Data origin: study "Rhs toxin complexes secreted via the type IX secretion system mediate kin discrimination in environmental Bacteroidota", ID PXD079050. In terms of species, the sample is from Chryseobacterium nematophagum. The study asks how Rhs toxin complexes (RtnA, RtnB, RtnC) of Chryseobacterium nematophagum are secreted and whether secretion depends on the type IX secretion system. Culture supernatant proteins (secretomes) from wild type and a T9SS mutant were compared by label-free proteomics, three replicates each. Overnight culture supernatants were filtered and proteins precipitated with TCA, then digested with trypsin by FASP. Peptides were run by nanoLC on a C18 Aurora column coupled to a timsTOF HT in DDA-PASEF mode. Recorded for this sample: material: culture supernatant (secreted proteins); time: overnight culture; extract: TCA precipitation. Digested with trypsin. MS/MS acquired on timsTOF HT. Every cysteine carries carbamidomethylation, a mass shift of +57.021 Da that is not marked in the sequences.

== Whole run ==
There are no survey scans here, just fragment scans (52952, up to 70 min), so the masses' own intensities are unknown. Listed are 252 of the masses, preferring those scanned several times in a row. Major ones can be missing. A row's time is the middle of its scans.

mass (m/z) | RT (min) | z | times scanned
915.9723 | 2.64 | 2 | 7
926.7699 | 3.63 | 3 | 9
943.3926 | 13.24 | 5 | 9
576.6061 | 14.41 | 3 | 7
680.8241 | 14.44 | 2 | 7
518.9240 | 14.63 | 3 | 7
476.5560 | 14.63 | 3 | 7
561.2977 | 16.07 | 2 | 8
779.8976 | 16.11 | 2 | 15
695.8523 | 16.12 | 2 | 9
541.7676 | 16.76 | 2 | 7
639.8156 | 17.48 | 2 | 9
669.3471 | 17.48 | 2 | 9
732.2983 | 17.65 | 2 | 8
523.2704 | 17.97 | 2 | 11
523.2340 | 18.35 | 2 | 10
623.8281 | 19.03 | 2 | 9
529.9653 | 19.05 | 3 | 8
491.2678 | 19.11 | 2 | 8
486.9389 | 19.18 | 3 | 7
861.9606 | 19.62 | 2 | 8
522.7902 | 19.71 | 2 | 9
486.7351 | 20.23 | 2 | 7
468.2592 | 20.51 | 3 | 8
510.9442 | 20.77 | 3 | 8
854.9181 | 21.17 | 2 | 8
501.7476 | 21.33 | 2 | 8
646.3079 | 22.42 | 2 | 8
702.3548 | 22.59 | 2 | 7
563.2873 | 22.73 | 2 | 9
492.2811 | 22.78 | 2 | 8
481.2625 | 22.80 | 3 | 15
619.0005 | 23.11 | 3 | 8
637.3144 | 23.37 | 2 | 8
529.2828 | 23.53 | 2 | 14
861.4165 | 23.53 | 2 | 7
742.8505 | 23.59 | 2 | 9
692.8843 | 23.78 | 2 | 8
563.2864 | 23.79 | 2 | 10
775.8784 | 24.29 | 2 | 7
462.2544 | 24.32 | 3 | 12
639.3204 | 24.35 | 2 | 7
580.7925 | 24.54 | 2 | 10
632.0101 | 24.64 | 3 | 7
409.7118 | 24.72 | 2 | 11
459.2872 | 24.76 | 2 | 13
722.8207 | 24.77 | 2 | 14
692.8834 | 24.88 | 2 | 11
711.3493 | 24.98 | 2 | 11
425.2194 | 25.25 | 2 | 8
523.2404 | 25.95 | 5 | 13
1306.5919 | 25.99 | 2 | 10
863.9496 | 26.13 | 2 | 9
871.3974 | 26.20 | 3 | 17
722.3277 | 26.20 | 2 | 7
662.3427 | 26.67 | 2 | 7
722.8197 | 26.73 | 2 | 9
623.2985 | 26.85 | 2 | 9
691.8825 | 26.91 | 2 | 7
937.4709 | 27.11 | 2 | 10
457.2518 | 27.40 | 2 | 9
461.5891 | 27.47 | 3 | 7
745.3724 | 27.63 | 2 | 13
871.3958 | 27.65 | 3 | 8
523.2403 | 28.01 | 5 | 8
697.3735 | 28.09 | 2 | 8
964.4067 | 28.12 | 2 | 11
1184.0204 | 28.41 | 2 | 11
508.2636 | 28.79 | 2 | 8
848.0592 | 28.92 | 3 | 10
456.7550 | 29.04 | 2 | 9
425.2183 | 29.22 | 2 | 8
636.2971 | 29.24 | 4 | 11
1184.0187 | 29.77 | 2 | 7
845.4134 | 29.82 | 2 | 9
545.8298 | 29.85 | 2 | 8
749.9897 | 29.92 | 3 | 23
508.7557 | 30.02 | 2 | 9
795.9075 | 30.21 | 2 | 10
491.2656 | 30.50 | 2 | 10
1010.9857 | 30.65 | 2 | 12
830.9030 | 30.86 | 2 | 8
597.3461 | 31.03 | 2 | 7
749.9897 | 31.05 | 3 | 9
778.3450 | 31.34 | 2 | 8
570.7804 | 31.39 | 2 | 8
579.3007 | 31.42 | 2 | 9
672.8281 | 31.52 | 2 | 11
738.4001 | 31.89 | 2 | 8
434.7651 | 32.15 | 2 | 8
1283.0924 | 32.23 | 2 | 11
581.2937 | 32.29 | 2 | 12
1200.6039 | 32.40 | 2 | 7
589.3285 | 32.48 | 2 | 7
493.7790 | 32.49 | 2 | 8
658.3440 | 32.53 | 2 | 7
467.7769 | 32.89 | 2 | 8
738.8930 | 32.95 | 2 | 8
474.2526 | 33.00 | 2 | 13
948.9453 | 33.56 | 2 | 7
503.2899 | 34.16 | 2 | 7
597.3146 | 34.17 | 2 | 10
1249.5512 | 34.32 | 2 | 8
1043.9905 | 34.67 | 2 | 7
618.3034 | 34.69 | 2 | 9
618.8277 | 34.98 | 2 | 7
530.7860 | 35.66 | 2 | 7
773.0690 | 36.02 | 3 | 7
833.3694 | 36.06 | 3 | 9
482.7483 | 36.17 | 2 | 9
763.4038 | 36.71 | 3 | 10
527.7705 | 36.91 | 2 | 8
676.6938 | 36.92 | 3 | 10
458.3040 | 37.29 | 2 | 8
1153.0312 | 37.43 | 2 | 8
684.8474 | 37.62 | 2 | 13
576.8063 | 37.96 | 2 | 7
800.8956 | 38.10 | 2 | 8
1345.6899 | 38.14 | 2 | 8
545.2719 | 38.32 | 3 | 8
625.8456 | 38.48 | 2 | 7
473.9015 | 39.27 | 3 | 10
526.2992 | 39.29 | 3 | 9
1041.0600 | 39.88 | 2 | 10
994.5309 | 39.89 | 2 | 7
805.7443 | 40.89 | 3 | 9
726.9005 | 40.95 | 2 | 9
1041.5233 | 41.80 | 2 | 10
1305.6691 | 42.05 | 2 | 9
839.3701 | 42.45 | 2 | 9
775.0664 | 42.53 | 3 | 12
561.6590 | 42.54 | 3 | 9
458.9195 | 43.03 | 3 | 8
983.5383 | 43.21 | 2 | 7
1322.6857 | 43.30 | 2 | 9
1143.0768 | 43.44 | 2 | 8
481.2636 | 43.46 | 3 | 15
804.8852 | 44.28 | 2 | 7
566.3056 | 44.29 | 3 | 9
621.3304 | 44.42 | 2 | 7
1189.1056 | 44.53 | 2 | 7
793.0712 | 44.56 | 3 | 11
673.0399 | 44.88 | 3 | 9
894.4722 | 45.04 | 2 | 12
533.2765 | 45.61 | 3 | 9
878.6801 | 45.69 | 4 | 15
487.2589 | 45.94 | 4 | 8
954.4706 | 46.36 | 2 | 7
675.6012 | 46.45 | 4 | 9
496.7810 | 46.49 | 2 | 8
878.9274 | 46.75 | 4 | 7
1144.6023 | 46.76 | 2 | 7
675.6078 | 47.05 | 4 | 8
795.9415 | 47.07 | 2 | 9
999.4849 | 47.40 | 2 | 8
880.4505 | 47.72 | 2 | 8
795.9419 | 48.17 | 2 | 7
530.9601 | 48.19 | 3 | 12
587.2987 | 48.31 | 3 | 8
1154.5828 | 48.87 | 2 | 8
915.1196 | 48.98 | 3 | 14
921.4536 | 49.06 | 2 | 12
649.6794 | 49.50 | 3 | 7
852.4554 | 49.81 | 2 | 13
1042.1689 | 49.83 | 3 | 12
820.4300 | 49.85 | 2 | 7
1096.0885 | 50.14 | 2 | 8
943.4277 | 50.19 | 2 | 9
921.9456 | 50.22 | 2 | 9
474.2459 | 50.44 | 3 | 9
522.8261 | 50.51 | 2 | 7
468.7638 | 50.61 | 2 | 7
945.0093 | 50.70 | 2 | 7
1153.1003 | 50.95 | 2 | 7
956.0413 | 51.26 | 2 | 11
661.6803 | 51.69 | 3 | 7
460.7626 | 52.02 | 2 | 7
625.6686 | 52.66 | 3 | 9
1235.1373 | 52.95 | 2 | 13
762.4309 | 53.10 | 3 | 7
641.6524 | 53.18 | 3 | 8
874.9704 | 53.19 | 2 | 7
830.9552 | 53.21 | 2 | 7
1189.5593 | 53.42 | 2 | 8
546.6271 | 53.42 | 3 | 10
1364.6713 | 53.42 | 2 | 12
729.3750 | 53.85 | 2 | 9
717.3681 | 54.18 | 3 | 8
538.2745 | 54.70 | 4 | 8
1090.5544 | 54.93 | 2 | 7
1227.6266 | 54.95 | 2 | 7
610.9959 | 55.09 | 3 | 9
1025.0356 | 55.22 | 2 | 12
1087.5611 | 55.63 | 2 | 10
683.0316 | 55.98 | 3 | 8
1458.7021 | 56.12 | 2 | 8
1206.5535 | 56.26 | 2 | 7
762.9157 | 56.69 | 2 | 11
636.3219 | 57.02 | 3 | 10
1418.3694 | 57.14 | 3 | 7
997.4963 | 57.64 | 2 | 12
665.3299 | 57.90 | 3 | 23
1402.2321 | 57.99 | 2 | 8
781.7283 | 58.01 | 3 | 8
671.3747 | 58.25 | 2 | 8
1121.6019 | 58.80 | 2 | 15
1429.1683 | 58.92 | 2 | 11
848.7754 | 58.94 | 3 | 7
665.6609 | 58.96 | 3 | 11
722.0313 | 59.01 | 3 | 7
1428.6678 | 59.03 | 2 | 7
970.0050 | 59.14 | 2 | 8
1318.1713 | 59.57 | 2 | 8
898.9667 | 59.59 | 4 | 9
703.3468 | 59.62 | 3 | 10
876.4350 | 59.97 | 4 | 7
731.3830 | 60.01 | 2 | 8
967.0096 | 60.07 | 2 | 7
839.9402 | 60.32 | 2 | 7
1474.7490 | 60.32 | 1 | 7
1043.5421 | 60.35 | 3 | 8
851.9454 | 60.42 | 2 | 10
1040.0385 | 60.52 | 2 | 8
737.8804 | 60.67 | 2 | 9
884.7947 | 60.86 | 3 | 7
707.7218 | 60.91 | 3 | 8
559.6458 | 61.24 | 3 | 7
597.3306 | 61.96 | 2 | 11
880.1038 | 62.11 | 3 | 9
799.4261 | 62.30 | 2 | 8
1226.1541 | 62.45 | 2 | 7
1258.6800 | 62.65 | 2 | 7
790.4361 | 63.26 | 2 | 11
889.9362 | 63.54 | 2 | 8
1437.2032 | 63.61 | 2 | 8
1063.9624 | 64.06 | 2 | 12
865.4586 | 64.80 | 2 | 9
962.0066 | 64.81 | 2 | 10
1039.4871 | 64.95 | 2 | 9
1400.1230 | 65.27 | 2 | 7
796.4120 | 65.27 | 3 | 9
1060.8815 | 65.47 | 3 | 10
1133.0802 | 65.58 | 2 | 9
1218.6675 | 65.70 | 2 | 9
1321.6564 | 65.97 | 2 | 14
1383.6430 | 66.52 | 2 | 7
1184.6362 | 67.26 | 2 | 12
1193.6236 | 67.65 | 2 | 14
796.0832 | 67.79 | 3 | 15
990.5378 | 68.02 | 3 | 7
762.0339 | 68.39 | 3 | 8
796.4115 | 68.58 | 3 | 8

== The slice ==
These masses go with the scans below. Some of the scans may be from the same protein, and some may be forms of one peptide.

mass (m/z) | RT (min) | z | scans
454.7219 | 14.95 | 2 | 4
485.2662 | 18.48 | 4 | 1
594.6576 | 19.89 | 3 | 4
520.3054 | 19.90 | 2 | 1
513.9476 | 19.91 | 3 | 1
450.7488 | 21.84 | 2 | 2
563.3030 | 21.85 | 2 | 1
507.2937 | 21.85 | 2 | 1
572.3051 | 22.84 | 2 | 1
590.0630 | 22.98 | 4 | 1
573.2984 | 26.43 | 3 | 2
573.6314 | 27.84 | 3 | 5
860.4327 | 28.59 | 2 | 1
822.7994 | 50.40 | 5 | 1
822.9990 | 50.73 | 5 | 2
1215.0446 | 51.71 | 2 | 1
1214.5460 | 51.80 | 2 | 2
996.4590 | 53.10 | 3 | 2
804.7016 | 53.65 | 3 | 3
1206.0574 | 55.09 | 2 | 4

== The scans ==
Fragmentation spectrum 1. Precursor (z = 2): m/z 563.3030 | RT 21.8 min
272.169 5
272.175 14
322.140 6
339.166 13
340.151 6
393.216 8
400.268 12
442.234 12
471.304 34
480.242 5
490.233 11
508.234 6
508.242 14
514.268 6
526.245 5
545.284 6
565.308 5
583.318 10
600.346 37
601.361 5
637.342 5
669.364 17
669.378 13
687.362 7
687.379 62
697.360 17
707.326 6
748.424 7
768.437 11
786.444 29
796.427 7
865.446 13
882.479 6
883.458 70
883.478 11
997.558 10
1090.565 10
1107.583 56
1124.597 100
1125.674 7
Proposed peptide: ELN[Ammonia-loss]VSEAKPR
Probability: 0.75
Peak labels: y2+ (272.17), b3-H2O+ (322.14), b3+ (340.15), y3+ (400.27), y8++ (442.23), y4+ (471.30), b5-H2O+ (508.24), b5+ (526.25), y5-NH3+ (583.32), y5+ (600.35), y6-H2O+ (669.36), y6+ (687.38), y7-H2O+ (768.44), y7+ (786.44), y8-H2O+ (865.45), y8+ (883.46)

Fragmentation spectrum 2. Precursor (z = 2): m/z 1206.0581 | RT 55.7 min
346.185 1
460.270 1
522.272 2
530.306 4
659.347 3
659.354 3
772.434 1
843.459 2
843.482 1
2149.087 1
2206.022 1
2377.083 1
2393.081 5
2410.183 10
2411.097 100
Proposed peptide: GFGFIEMNDDEGQQAIEALNGR
Probability: 0.90
Peak labels: y3+ (346.19), b5+ (522.27), y5+ (530.31), y6+ (659.35), y7+ (772.43), y8+ (843.46), precursor+ (2411.10)

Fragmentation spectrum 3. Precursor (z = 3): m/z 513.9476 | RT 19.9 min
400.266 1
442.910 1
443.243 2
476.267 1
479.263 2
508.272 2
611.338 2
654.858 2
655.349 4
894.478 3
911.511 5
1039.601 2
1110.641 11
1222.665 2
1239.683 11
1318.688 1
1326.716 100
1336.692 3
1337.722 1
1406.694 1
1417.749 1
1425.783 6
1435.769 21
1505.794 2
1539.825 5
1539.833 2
Proposed peptide: NVSEAKPREEKPR
Probability: 0.99
Peak labels: y3+ (400.27), y11+++ (442.91), precursor-NH3+++ (508.27), y10-H2O++ (611.34), y11-H2O++ (654.86), y11-NH3++ (655.35), y7-NH3+ (894.48), y7+ (911.51), y8+ (1039.60), y9+ (1110.64), y10-NH3+ (1222.67), y10+ (1239.68), y11+ (1326.72), y12+ (1425.78), precursor+ (1539.83)

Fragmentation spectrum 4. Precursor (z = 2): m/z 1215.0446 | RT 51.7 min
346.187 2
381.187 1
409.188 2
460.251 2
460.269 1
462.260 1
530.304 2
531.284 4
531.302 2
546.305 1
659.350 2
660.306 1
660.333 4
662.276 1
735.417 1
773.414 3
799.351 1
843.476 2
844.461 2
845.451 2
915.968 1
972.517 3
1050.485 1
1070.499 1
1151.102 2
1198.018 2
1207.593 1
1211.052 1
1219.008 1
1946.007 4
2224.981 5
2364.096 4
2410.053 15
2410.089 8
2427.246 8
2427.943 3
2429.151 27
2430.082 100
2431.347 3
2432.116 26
Proposed peptide: GFGFIEM[Oxidation]NDDEGQ[Deamidated]QAIEALN[Deamidated]GR
Probability: 0.50
Other candidates: GFGFIEM[Oxidation]N[Deamidated]DDEGQQAIEALN[Deamidated]GR - 0.30
The peaks do not settle the modification site.
Peak labels for the leading candidate: b4+ (409.19), y4+ (460.25), y5+ (531.28), y6+ (660.33), y7+ (773.41), y8+ (844.46), y9+ (972.52), y20+ (2224.98)

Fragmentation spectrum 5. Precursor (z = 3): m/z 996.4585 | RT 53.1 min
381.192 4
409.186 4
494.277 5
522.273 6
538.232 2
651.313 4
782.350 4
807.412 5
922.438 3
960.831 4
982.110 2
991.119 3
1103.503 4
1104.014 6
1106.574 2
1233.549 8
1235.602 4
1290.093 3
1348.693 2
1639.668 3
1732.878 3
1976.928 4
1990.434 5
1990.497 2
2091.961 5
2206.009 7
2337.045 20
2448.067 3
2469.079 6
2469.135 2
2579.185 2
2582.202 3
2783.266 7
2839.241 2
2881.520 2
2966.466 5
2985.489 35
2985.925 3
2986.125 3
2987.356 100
Against scan 2, this peptide measures about 576.25 Da heavier. The peaks in common include scan 2's b5+. Moved by the same mass: scan 2's y3+ to 922.44 (y8+ here), y5+ to 1106.57 (y10+ here), y6+ to 1235.60 (y11+ here), y7+ to 1348.69 (y12+ here).
Proposed peptide: GFGFIEMNDDEGQQAIEALN[Deamidated]GREFNGK
Probability: 0.95
Peak labels: a4+ (381.19), b4+ (409.19), a5+ (494.28), b5+ (522.27), b6+ (651.31), b7+ (782.35), y7+ (807.41), y8+ (922.44), y20++ (1103.50), y20++ M+1 (1104.01), y10+ (1106.57), y22++ (1233.55), y11+ (1235.60), y23++ (1290.09), y12+ (1348.69), b15+ (1639.67), y16+ (1732.88), y18+ (1976.93), y19+ (2091.96), y20+ (2206.01), y21+ (2337.05), y22-H2O+ (2448.07), y23+ (2579.19), y25+ (2783.27), precursor+ (2987.36)

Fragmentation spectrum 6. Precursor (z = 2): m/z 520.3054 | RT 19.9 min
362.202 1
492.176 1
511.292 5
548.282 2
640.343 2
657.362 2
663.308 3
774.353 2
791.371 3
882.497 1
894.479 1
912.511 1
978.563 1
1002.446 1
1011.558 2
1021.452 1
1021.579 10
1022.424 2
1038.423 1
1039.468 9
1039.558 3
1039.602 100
Proposed peptide: KPREEKPR
Probability: 0.60
Peak labels: b4+ (511.29), b5+ (640.34), y7-NH3+ (894.48), precursor+ (1039.60)

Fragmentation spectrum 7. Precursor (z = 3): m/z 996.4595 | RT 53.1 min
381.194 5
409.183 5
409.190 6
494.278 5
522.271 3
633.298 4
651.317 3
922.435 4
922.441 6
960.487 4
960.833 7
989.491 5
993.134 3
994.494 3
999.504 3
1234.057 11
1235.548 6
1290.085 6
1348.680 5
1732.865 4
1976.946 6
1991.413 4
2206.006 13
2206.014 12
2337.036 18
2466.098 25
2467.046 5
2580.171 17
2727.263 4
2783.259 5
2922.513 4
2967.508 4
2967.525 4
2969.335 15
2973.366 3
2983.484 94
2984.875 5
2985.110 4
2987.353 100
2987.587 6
The same precursor as scan 5 and at about the same time. A modification may sit on another residue here, which would move the fragments between the two sites. Recurring here: that scan's y8+, y12+, y16+, y18+, y20+, y21+, y23++ and y25+.
Proposed peptide: GFGFIEMNDDEGQQAIEALNGREFN[Deamidated]GK
Probability: 0.50
Other candidates: GFGFIEMNDDEGQQAIEALN[Deamidated]GREFNGK - 0.35
The peaks do not settle the modification site.
Peak labels for the leading candidate: a4+ (381.19), b4+ (409.19), a5+ (494.28), b5+ (522.27), b6-H2O+ (633.30), b6+ (651.32), y8+ (922.44), y17-H2O++ (922.44), y23++ (1290.09), y12+ (1348.68), y16+ (1732.87), y18+ (1976.95), y20+ (2206.01), y21+ (2337.04), y22+ (2466.10), y25+ (2783.26), precursor+ (2987.35)

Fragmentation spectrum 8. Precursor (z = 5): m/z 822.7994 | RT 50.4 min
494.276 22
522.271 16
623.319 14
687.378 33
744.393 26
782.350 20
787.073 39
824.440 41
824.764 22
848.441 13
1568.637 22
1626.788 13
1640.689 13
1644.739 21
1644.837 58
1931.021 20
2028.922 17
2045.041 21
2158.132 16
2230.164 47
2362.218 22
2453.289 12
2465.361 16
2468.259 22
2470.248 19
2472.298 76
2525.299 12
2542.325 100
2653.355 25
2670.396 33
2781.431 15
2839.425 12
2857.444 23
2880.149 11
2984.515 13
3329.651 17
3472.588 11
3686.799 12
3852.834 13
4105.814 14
Compared with scan 2, the neutral mass is about 1698.86 Da heavier. Shared peaks include that scan's b5+. Moved by the same mass: scan 2's y3+ to 2045.04 (y18+ here), y8+ to 2542.33 (y23+ here).
Proposed peptide: GFGFIEMNDDEGQQAIEALNGREFNGKELNVSEAKPR
Probability: 0.90
Peak labels: a5+ (494.28), b5+ (522.27), y6+ (687.38), b7+ (782.35), y22+++ (824.44), b14+ (1568.64), y17+ (1931.02), y18+ (2045.04), y19+ (2158.13), y22-H2O+ (2453.29), y23-NH3+ (2525.30), y23+ (2542.33), y24-NH3+ (2653.36), y24+ (2670.40), y25-NH3+ (2781.43), y27+ (2984.52)

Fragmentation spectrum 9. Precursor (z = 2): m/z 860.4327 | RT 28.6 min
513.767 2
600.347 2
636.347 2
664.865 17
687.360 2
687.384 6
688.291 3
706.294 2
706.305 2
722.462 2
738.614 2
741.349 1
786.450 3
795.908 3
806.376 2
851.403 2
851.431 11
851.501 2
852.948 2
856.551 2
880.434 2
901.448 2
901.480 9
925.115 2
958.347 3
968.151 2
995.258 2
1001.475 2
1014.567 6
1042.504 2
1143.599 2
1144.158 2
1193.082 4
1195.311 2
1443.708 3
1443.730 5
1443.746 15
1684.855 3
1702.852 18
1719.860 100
Proposed peptide: EFN[Deamidated]GKELN[Deamidated]VSEAKPR
Probability: 0.99
Peak labels: y5+ (600.35), y11++ (636.35), y12++ (664.87), y6+ (687.38), b6-H2O+ (688.29), b6+ (706.31), y7+ (786.45), y14++ (795.91), precursor-H2O++ (851.43), y8+ (901.48), y9+ (1014.57), y10+ (1143.60), y13+ (1443.75), precursor+ (1719.86)

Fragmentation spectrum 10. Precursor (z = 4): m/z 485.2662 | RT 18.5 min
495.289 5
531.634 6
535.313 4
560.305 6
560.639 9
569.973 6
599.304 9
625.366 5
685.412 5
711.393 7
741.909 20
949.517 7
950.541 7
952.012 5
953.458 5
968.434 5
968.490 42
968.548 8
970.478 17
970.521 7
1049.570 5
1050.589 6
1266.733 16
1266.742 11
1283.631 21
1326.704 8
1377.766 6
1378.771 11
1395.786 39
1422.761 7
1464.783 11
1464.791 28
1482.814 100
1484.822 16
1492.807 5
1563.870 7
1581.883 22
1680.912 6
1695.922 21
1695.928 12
Proposed peptide: ELNVSEAKPREEKPRR
Probability: 0.90
Peak labels: y10-NH3++ (625.37), y5+ (685.41), y12++ (741.91), y8-NH3+ (1050.59), y10+ (1266.74), y11-H2O+ (1377.77), y11+ (1395.79), y12+ (1482.81), y13-H2O+ (1563.87), y13+ (1581.88), y14+ (1695.93)

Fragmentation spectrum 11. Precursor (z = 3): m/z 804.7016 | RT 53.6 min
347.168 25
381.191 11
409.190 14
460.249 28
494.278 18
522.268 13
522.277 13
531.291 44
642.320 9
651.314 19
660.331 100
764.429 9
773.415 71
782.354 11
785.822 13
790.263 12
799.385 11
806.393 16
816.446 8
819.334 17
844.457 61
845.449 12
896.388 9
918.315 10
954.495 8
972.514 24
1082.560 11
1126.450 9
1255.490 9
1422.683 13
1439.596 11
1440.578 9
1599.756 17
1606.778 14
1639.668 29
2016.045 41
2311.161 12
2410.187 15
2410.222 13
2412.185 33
Compared with scan 2, the neutral mass is about 0.98 Da heavier. Shared peaks include scan 2's b5+. Shifted by that mass: scan 2's y3+ to 347.17, y5+ to 531.29, y6+ to 660.33, y7+ to 773.42, y8+ to 844.46.
Proposed peptide: GFGFIEMNDDEGQQAIEALN[Deamidated]GR
Probability: 0.95
Peak labels: y3+ (347.17), a4+ (381.19), b4+ (409.19), y4+ (460.25), a5+ (494.28), b5+ (522.27), y5+ (531.29), y6-H2O+ (642.32), b6+ (651.31), y6+ (660.33), y7+ (773.42), b7+ (782.35), y8+ (844.46), b8+ (896.39), y9-H2O+ (954.50), y9+ (972.51), y10-H2O+ (1082.56), b10+ (1126.45), b11+ (1255.49), b13+ (1440.58), b15+ (1639.67)

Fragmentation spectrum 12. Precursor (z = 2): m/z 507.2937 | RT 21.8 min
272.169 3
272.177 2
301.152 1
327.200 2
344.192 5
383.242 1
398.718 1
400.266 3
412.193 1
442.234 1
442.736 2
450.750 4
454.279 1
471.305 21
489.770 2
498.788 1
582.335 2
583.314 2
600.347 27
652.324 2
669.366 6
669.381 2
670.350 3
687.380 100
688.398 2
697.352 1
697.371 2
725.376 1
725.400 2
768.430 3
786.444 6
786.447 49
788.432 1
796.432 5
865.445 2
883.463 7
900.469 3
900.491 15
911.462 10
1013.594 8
Compared with scan 9, this peptide measures about 706.28 Da lighter. The peaks in common include scan 9's y5+, y6+ and y7+.
Proposed peptide: LNVSEAKPR
Probability: 0.99
Peak labels: y2+ (272.17), internal NVS (301.15), b3+ (327.20), y6++ (344.19), y3-NH3+ (383.24), y3+ (400.27), y8-NH3++ (442.23), y8++ (450.75), y4-NH3+ (454.28), y4+ (471.31), y5-H2O+ (582.34), y5-NH3+ (583.31), y5+ (600.35), y6-H2O+ (669.37), y6-NH3+ (670.35), y6+ (687.38), b7-NH3+ (725.38), y7-H2O+ (768.43), y7+ (786.45), y8-NH3+ (883.46), y8+ (900.49)

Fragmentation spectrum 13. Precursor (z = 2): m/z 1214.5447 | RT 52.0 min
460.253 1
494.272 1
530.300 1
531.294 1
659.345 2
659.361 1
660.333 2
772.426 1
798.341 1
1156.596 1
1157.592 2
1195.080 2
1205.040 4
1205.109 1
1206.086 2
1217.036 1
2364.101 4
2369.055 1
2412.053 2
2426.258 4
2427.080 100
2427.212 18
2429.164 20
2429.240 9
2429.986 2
Proposed peptide: GFGFIEM[Oxidation]NDDEGQQAIEALNGR with an M+1 precursor
Probability: 0.20
Other candidates: GFGFIEM[Oxidation]N[Deamidated]DDEGQQAIEALNGR - 0.15; GFGFIEM[Oxidation]NDDEGQ[Deamidated]QAIEALNGR - 0.10; GFGFIEM[Oxidation]NDDEGQQ[Deamidated]AIEALNGR - 0.10
Peak labels for the leading candidate: y5+ (530.30), y6+ (659.35), y7+ (772.43), b7+ (798.34), y11+ (1156.60), y11+ M+1 (1157.59), precursor-H2O++ (1205.04), precursor+ (2427.08)

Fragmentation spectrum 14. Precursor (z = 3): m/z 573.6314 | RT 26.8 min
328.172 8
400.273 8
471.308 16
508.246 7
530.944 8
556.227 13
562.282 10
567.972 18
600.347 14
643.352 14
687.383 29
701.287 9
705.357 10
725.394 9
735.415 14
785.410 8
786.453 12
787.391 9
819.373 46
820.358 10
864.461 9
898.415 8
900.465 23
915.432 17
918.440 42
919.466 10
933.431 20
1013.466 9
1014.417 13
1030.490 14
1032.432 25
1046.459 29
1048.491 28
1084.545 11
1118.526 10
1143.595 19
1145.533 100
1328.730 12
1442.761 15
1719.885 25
Compared with scan 9, the neutral mass is about 0.98 Da lighter. Shared peaks include that scan's y5+, y6+, y7+ and y10+. Moved by the same mass: that scan's y13+ to 1442.76.
Proposed peptide: EFNGKELN[Deamidated]VSEAKPR
Probability: 0.80
Other candidates: EFN[Deamidated]GKELNVSEAKPR - 0.20
The peaks do not settle the modification site.
Peak labels for the leading candidate: y3+ (400.27), y4+ (471.31), b9-NH3++ (508.25), y5+ (600.35), y6+ (687.38), y7+ (786.45), b8-H2O+ (915.43), b8+ (933.43), y10+ (1143.60), y12+ (1328.73), y13+ (1442.76)

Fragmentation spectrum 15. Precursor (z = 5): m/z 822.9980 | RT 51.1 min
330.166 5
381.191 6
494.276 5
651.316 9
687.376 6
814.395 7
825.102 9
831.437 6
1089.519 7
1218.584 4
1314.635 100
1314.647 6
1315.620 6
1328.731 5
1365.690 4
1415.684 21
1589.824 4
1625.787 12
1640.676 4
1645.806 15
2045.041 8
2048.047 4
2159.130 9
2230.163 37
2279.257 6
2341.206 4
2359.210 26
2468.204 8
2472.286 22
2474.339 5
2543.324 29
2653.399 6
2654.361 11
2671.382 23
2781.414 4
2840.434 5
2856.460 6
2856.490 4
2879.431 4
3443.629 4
Proposed peptide: GFGFIEMNDDEGQQAIEALNGREFN[Deamidated]GKELNVSEAKPR
Probability: 0.35
Other candidates: GFGFIEMNDDEGQQAIEALNGREFNGKELN[Deamidated]VSEAKPR - 0.30; GFGFIEMNDDEGQQAIEALN[Deamidated]GREFNGKELNVSEAKPR - 0.05
The peaks do not settle the modification site.
Peak labels for the leading candidate: b6+ (651.32), y6+ (687.38), y14+ (1589.82), y19+ (2159.13), y20+ (2230.16), y21-H2O+ (2341.21), y21+ (2359.21), y22+ (2472.29), y23+ (2543.32), y24-H2O+ (2653.40), y24-NH3+ (2654.36), y24+ (2671.38), y25-H2O+ (2781.41), y26+ (2856.46), y31-NH3+ (3443.63)

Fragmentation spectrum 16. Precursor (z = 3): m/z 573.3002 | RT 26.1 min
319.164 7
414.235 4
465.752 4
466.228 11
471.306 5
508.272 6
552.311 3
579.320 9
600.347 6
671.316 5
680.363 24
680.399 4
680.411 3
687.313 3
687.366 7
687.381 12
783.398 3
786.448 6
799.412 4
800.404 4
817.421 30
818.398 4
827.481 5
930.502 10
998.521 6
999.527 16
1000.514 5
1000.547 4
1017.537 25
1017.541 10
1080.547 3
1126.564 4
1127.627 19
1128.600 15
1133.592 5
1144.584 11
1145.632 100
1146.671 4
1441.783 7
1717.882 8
Relative to scan 9, the neutral mass is about 1.97 Da lighter. Recurring here: scan 9's y5+, y6+ and y7+. Moved by the same mass: that scan's y13+ to 1441.78.
Proposed peptide: EFNGKELNVSEAKPR
Probability: 0.90
Peak labels: y4+ (471.31), y5+ (600.35), b6-H2O+ (687.31), y6+ (687.38), y7+ (786.45), b7-H2O+ (800.40), b7+ (818.40), y13+ (1441.78), precursor+ (1717.88)

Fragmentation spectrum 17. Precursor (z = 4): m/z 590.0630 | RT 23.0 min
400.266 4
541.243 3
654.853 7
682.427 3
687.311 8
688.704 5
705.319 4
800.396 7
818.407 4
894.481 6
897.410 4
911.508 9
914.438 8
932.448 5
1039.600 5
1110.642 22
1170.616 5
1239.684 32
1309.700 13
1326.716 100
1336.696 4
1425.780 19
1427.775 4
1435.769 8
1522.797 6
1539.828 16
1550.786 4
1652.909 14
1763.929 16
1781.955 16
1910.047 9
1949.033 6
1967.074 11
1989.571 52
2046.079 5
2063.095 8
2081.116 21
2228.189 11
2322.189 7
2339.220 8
Against scan 16, this peptide measures about 639.34 Da heavier. Recurring here: scan 16's b7+. Moved by the same mass: that scan's y4+ to 1110.64 (y9+ here), y5+ to 1239.68 (y10+ here), y6+ to 1326.72 (y11+ here), y7+ to 1425.78 (y12+ here), y13+ to 2081.12 (y18+ here).
Proposed peptide: EFNGKELNVSEAKPREEKPR
Probability: 0.99
Peak labels: y3+ (400.27), y11-H2O++ (654.85), b6-H2O+ (687.31), b6+ (705.32), b7-H2O+ (800.40), b7+ (818.41), y7-NH3+ (894.48), y7+ (911.51), b8-H2O+ (914.44), b8+ (932.45), y8+ (1039.60), y9+ (1110.64), y10+ (1239.68), y11-NH3+ (1309.70), y11+ (1326.72), y12+ (1425.78), y13-NH3+ (1522.80), y13+ (1539.83), y14+ (1652.91), y15-H2O+ (1763.93), y15+ (1781.96), y16+ (1910.05), y17+ (1967.07), y18-H2O+ (2063.10), y18+ (2081.12), y19+ (2228.19)

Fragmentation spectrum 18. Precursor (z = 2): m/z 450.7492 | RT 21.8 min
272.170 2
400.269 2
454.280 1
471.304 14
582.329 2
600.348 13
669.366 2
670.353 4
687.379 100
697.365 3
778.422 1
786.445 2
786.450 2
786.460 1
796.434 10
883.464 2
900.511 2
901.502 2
Compared with scan 12, the neutral mass is about 113.09 Da lighter. Shared peaks include scan 12's y2+, y3+, y4+, y5+, y6+ and y7+.
Proposed peptide: NVSEAKPR
Probability: 0.99
Peak labels: y2+ (272.17), y3+ (400.27), y4-NH3+ (454.28), y4+ (471.30), y5-H2O+ (582.33), y5+ (600.35), y6-H2O+ (669.37), y6-NH3+ (670.35), y6+ (687.38), y7+ (786.45)

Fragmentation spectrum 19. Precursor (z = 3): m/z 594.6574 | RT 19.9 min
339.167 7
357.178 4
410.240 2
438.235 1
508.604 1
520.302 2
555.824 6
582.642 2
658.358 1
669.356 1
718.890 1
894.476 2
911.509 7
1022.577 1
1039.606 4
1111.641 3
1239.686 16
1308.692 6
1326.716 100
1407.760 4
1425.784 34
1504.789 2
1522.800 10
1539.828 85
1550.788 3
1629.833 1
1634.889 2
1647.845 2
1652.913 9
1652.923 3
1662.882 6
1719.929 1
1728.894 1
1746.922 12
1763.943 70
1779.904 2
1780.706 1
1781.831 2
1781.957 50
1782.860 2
Compared with scan 10, this peptide measures about 156.09 Da lighter. Shifted by that mass: scan 10's y11+ to 1239.69 (y10+ here), y12+ to 1326.72 (y11+ here), y13+ to 1425.78 (y12+ here), y14+ to 1539.83 (y13+ here).
Proposed peptide: ELNVSEAKPREEKPR
Probability: 0.99
Peak labels: b3-H2O+ (339.17), b3+ (357.18), b4-H2O+ (438.24), y8++ (520.30), y9++ (555.82), y5+ (658.36), y7-NH3+ (894.48), y7+ (911.51), y8-NH3+ (1022.58), y8+ (1039.61), y10+ (1239.69), y11+ (1326.72), y12+ (1425.78), y13-NH3+ (1522.80), y13+ (1539.83), y14-H2O+ (1634.89), y14+ (1652.91), precursor+ (1781.96)

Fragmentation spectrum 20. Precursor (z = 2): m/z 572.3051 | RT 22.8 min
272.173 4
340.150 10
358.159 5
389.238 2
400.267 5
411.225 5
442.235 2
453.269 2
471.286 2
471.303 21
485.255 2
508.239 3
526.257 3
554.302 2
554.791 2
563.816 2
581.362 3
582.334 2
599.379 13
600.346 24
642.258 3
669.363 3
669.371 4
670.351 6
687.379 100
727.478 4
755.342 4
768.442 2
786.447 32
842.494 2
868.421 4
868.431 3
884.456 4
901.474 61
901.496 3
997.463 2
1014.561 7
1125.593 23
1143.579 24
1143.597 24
Compared with scan 9, this peptide measures about 576.26 Da lighter. Recurring here: scan 9's y5+, y6+, y7+, y8+ and y9+.
Proposed peptide: ELN[Deamidated]VSEAKPR
Probability: 0.99
Peak labels: y2+ (272.17), b3-H2O+ (340.15), b3+ (358.16), y3+ (400.27), y8-H2O++ (442.24), y4+ (471.30), y5-H2O+ (582.33), y5+ (600.35), y6-H2O+ (669.37), y6-NH3+ (670.35), y6+ (687.38), y7-H2O+ (768.44), y7+ (786.45), y8-NH3+ (884.46), y8+ (901.47), y9+ (1014.56), precursor+ (1143.60)

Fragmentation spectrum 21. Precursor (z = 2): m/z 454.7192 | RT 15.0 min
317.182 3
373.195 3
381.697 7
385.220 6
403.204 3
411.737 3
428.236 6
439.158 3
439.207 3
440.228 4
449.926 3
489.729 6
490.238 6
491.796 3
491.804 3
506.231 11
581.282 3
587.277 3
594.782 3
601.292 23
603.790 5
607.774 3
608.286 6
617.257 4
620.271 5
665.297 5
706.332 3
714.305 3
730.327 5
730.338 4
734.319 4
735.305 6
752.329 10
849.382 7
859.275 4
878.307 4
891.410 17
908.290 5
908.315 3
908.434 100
Proposed peptide: RSFDNNR
Probability: 0.99
Peak labels: b3-H2O+ (373.20), y3+ (403.20), b4+ (506.23), b5+ (620.27), y5+ (665.30), b6+ (734.32), y6-NH3+ (735.31), y6+ (752.33), precursor+ (908.43)

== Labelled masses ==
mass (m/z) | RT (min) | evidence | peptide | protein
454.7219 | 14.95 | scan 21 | RSFDNNR | RNA-binding protein (A0A3M7TI25)
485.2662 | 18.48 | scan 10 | ELNVSEAKPREEKPRR | RNA-binding protein (A0A3M7TI25)
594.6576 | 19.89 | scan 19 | ELNVSEAKPREEKPR | RNA-binding protein (A0A3M7TI25)
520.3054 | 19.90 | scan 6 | KPREEKPR (uncertain) | RNA-binding protein (A0A3M7TI25), if the peptide is right
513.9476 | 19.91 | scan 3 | NVSEAKPREEKPR | RNA-binding protein (A0A3M7TI25)
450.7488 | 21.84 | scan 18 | NVSEAKPR | RNA-binding protein (A0A3M7TI25)
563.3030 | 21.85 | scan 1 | ELN[Ammonia-loss]VSEAKPR (uncertain) | RNA-binding protein (A0A3M7TI25), if the peptide is right
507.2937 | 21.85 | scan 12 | LNVSEAKPR | RNA-binding protein (A0A3M7TI25)
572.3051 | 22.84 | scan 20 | ELN[Deamidated]VSEAKPR | RNA-binding protein (A0A3M7TI25)
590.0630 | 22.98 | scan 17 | EFNGKELNVSEAKPREEKPR | RNA-binding protein (A0A3M7TI25)
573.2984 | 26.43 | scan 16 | EFNGKELNVSEAKPR | RNA-binding protein (A0A3M7TI25)
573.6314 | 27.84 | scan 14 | EFNGKELN[Deamidated]VSEAKPR (site uncertain) | RNA-binding protein (A0A3M7TI25)
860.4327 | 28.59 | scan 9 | EFN[Deamidated]GKELN[Deamidated]VSEAKPR | RNA-binding protein (A0A3M7TI25)
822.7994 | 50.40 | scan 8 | GFGFIEMNDDEGQQAIEALNGREFNGKELNVSEAKPR | RNA-binding protein (A0A3M7TI25)
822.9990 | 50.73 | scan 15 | GFGFIEMNDDEGQQAIEALNGREFN[Deamidated]GKELNVSEAKPR (only a guess) | RNA-binding protein (A0A3M7TI25), if the peptide is right
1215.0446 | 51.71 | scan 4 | GFGFIEM[Oxidation]NDDEGQ[Deamidated]QAIEALN[Deamidated]GR (site uncertain) | RNA-binding protein (A0A3M7TI25)
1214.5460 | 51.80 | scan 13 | GFGFIEM[Oxidation]NDDEGQQAIEALNGR with an M+1 precursor (only a guess) | RNA-binding protein (A0A3M7TI25), if the peptide is right
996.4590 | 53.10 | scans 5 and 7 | GFGFIEMNDDEGQQAIEALN[Deamidated]GREFNGK | RNA-binding protein (A0A3M7TI25)
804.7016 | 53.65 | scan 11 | GFGFIEMNDDEGQQAIEALN[Deamidated]GR | RNA-binding protein (A0A3M7TI25)
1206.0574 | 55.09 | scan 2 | GFGFIEMNDDEGQQAIEALNGR | RNA-binding protein (A0A3M7TI25)

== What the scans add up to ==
- Scans 2, 3, 4, 5, 7, 8, 9, 10, 11, 12, 14, 16, 17, 18, 19, 20 and 21: 12 peptides of RNA-binding protein (D1631_10345, A0A3M7TI25). These scans cover residues 43-91 of its 120 residues. Scans 1, 6, 13 and 15 may belong here too.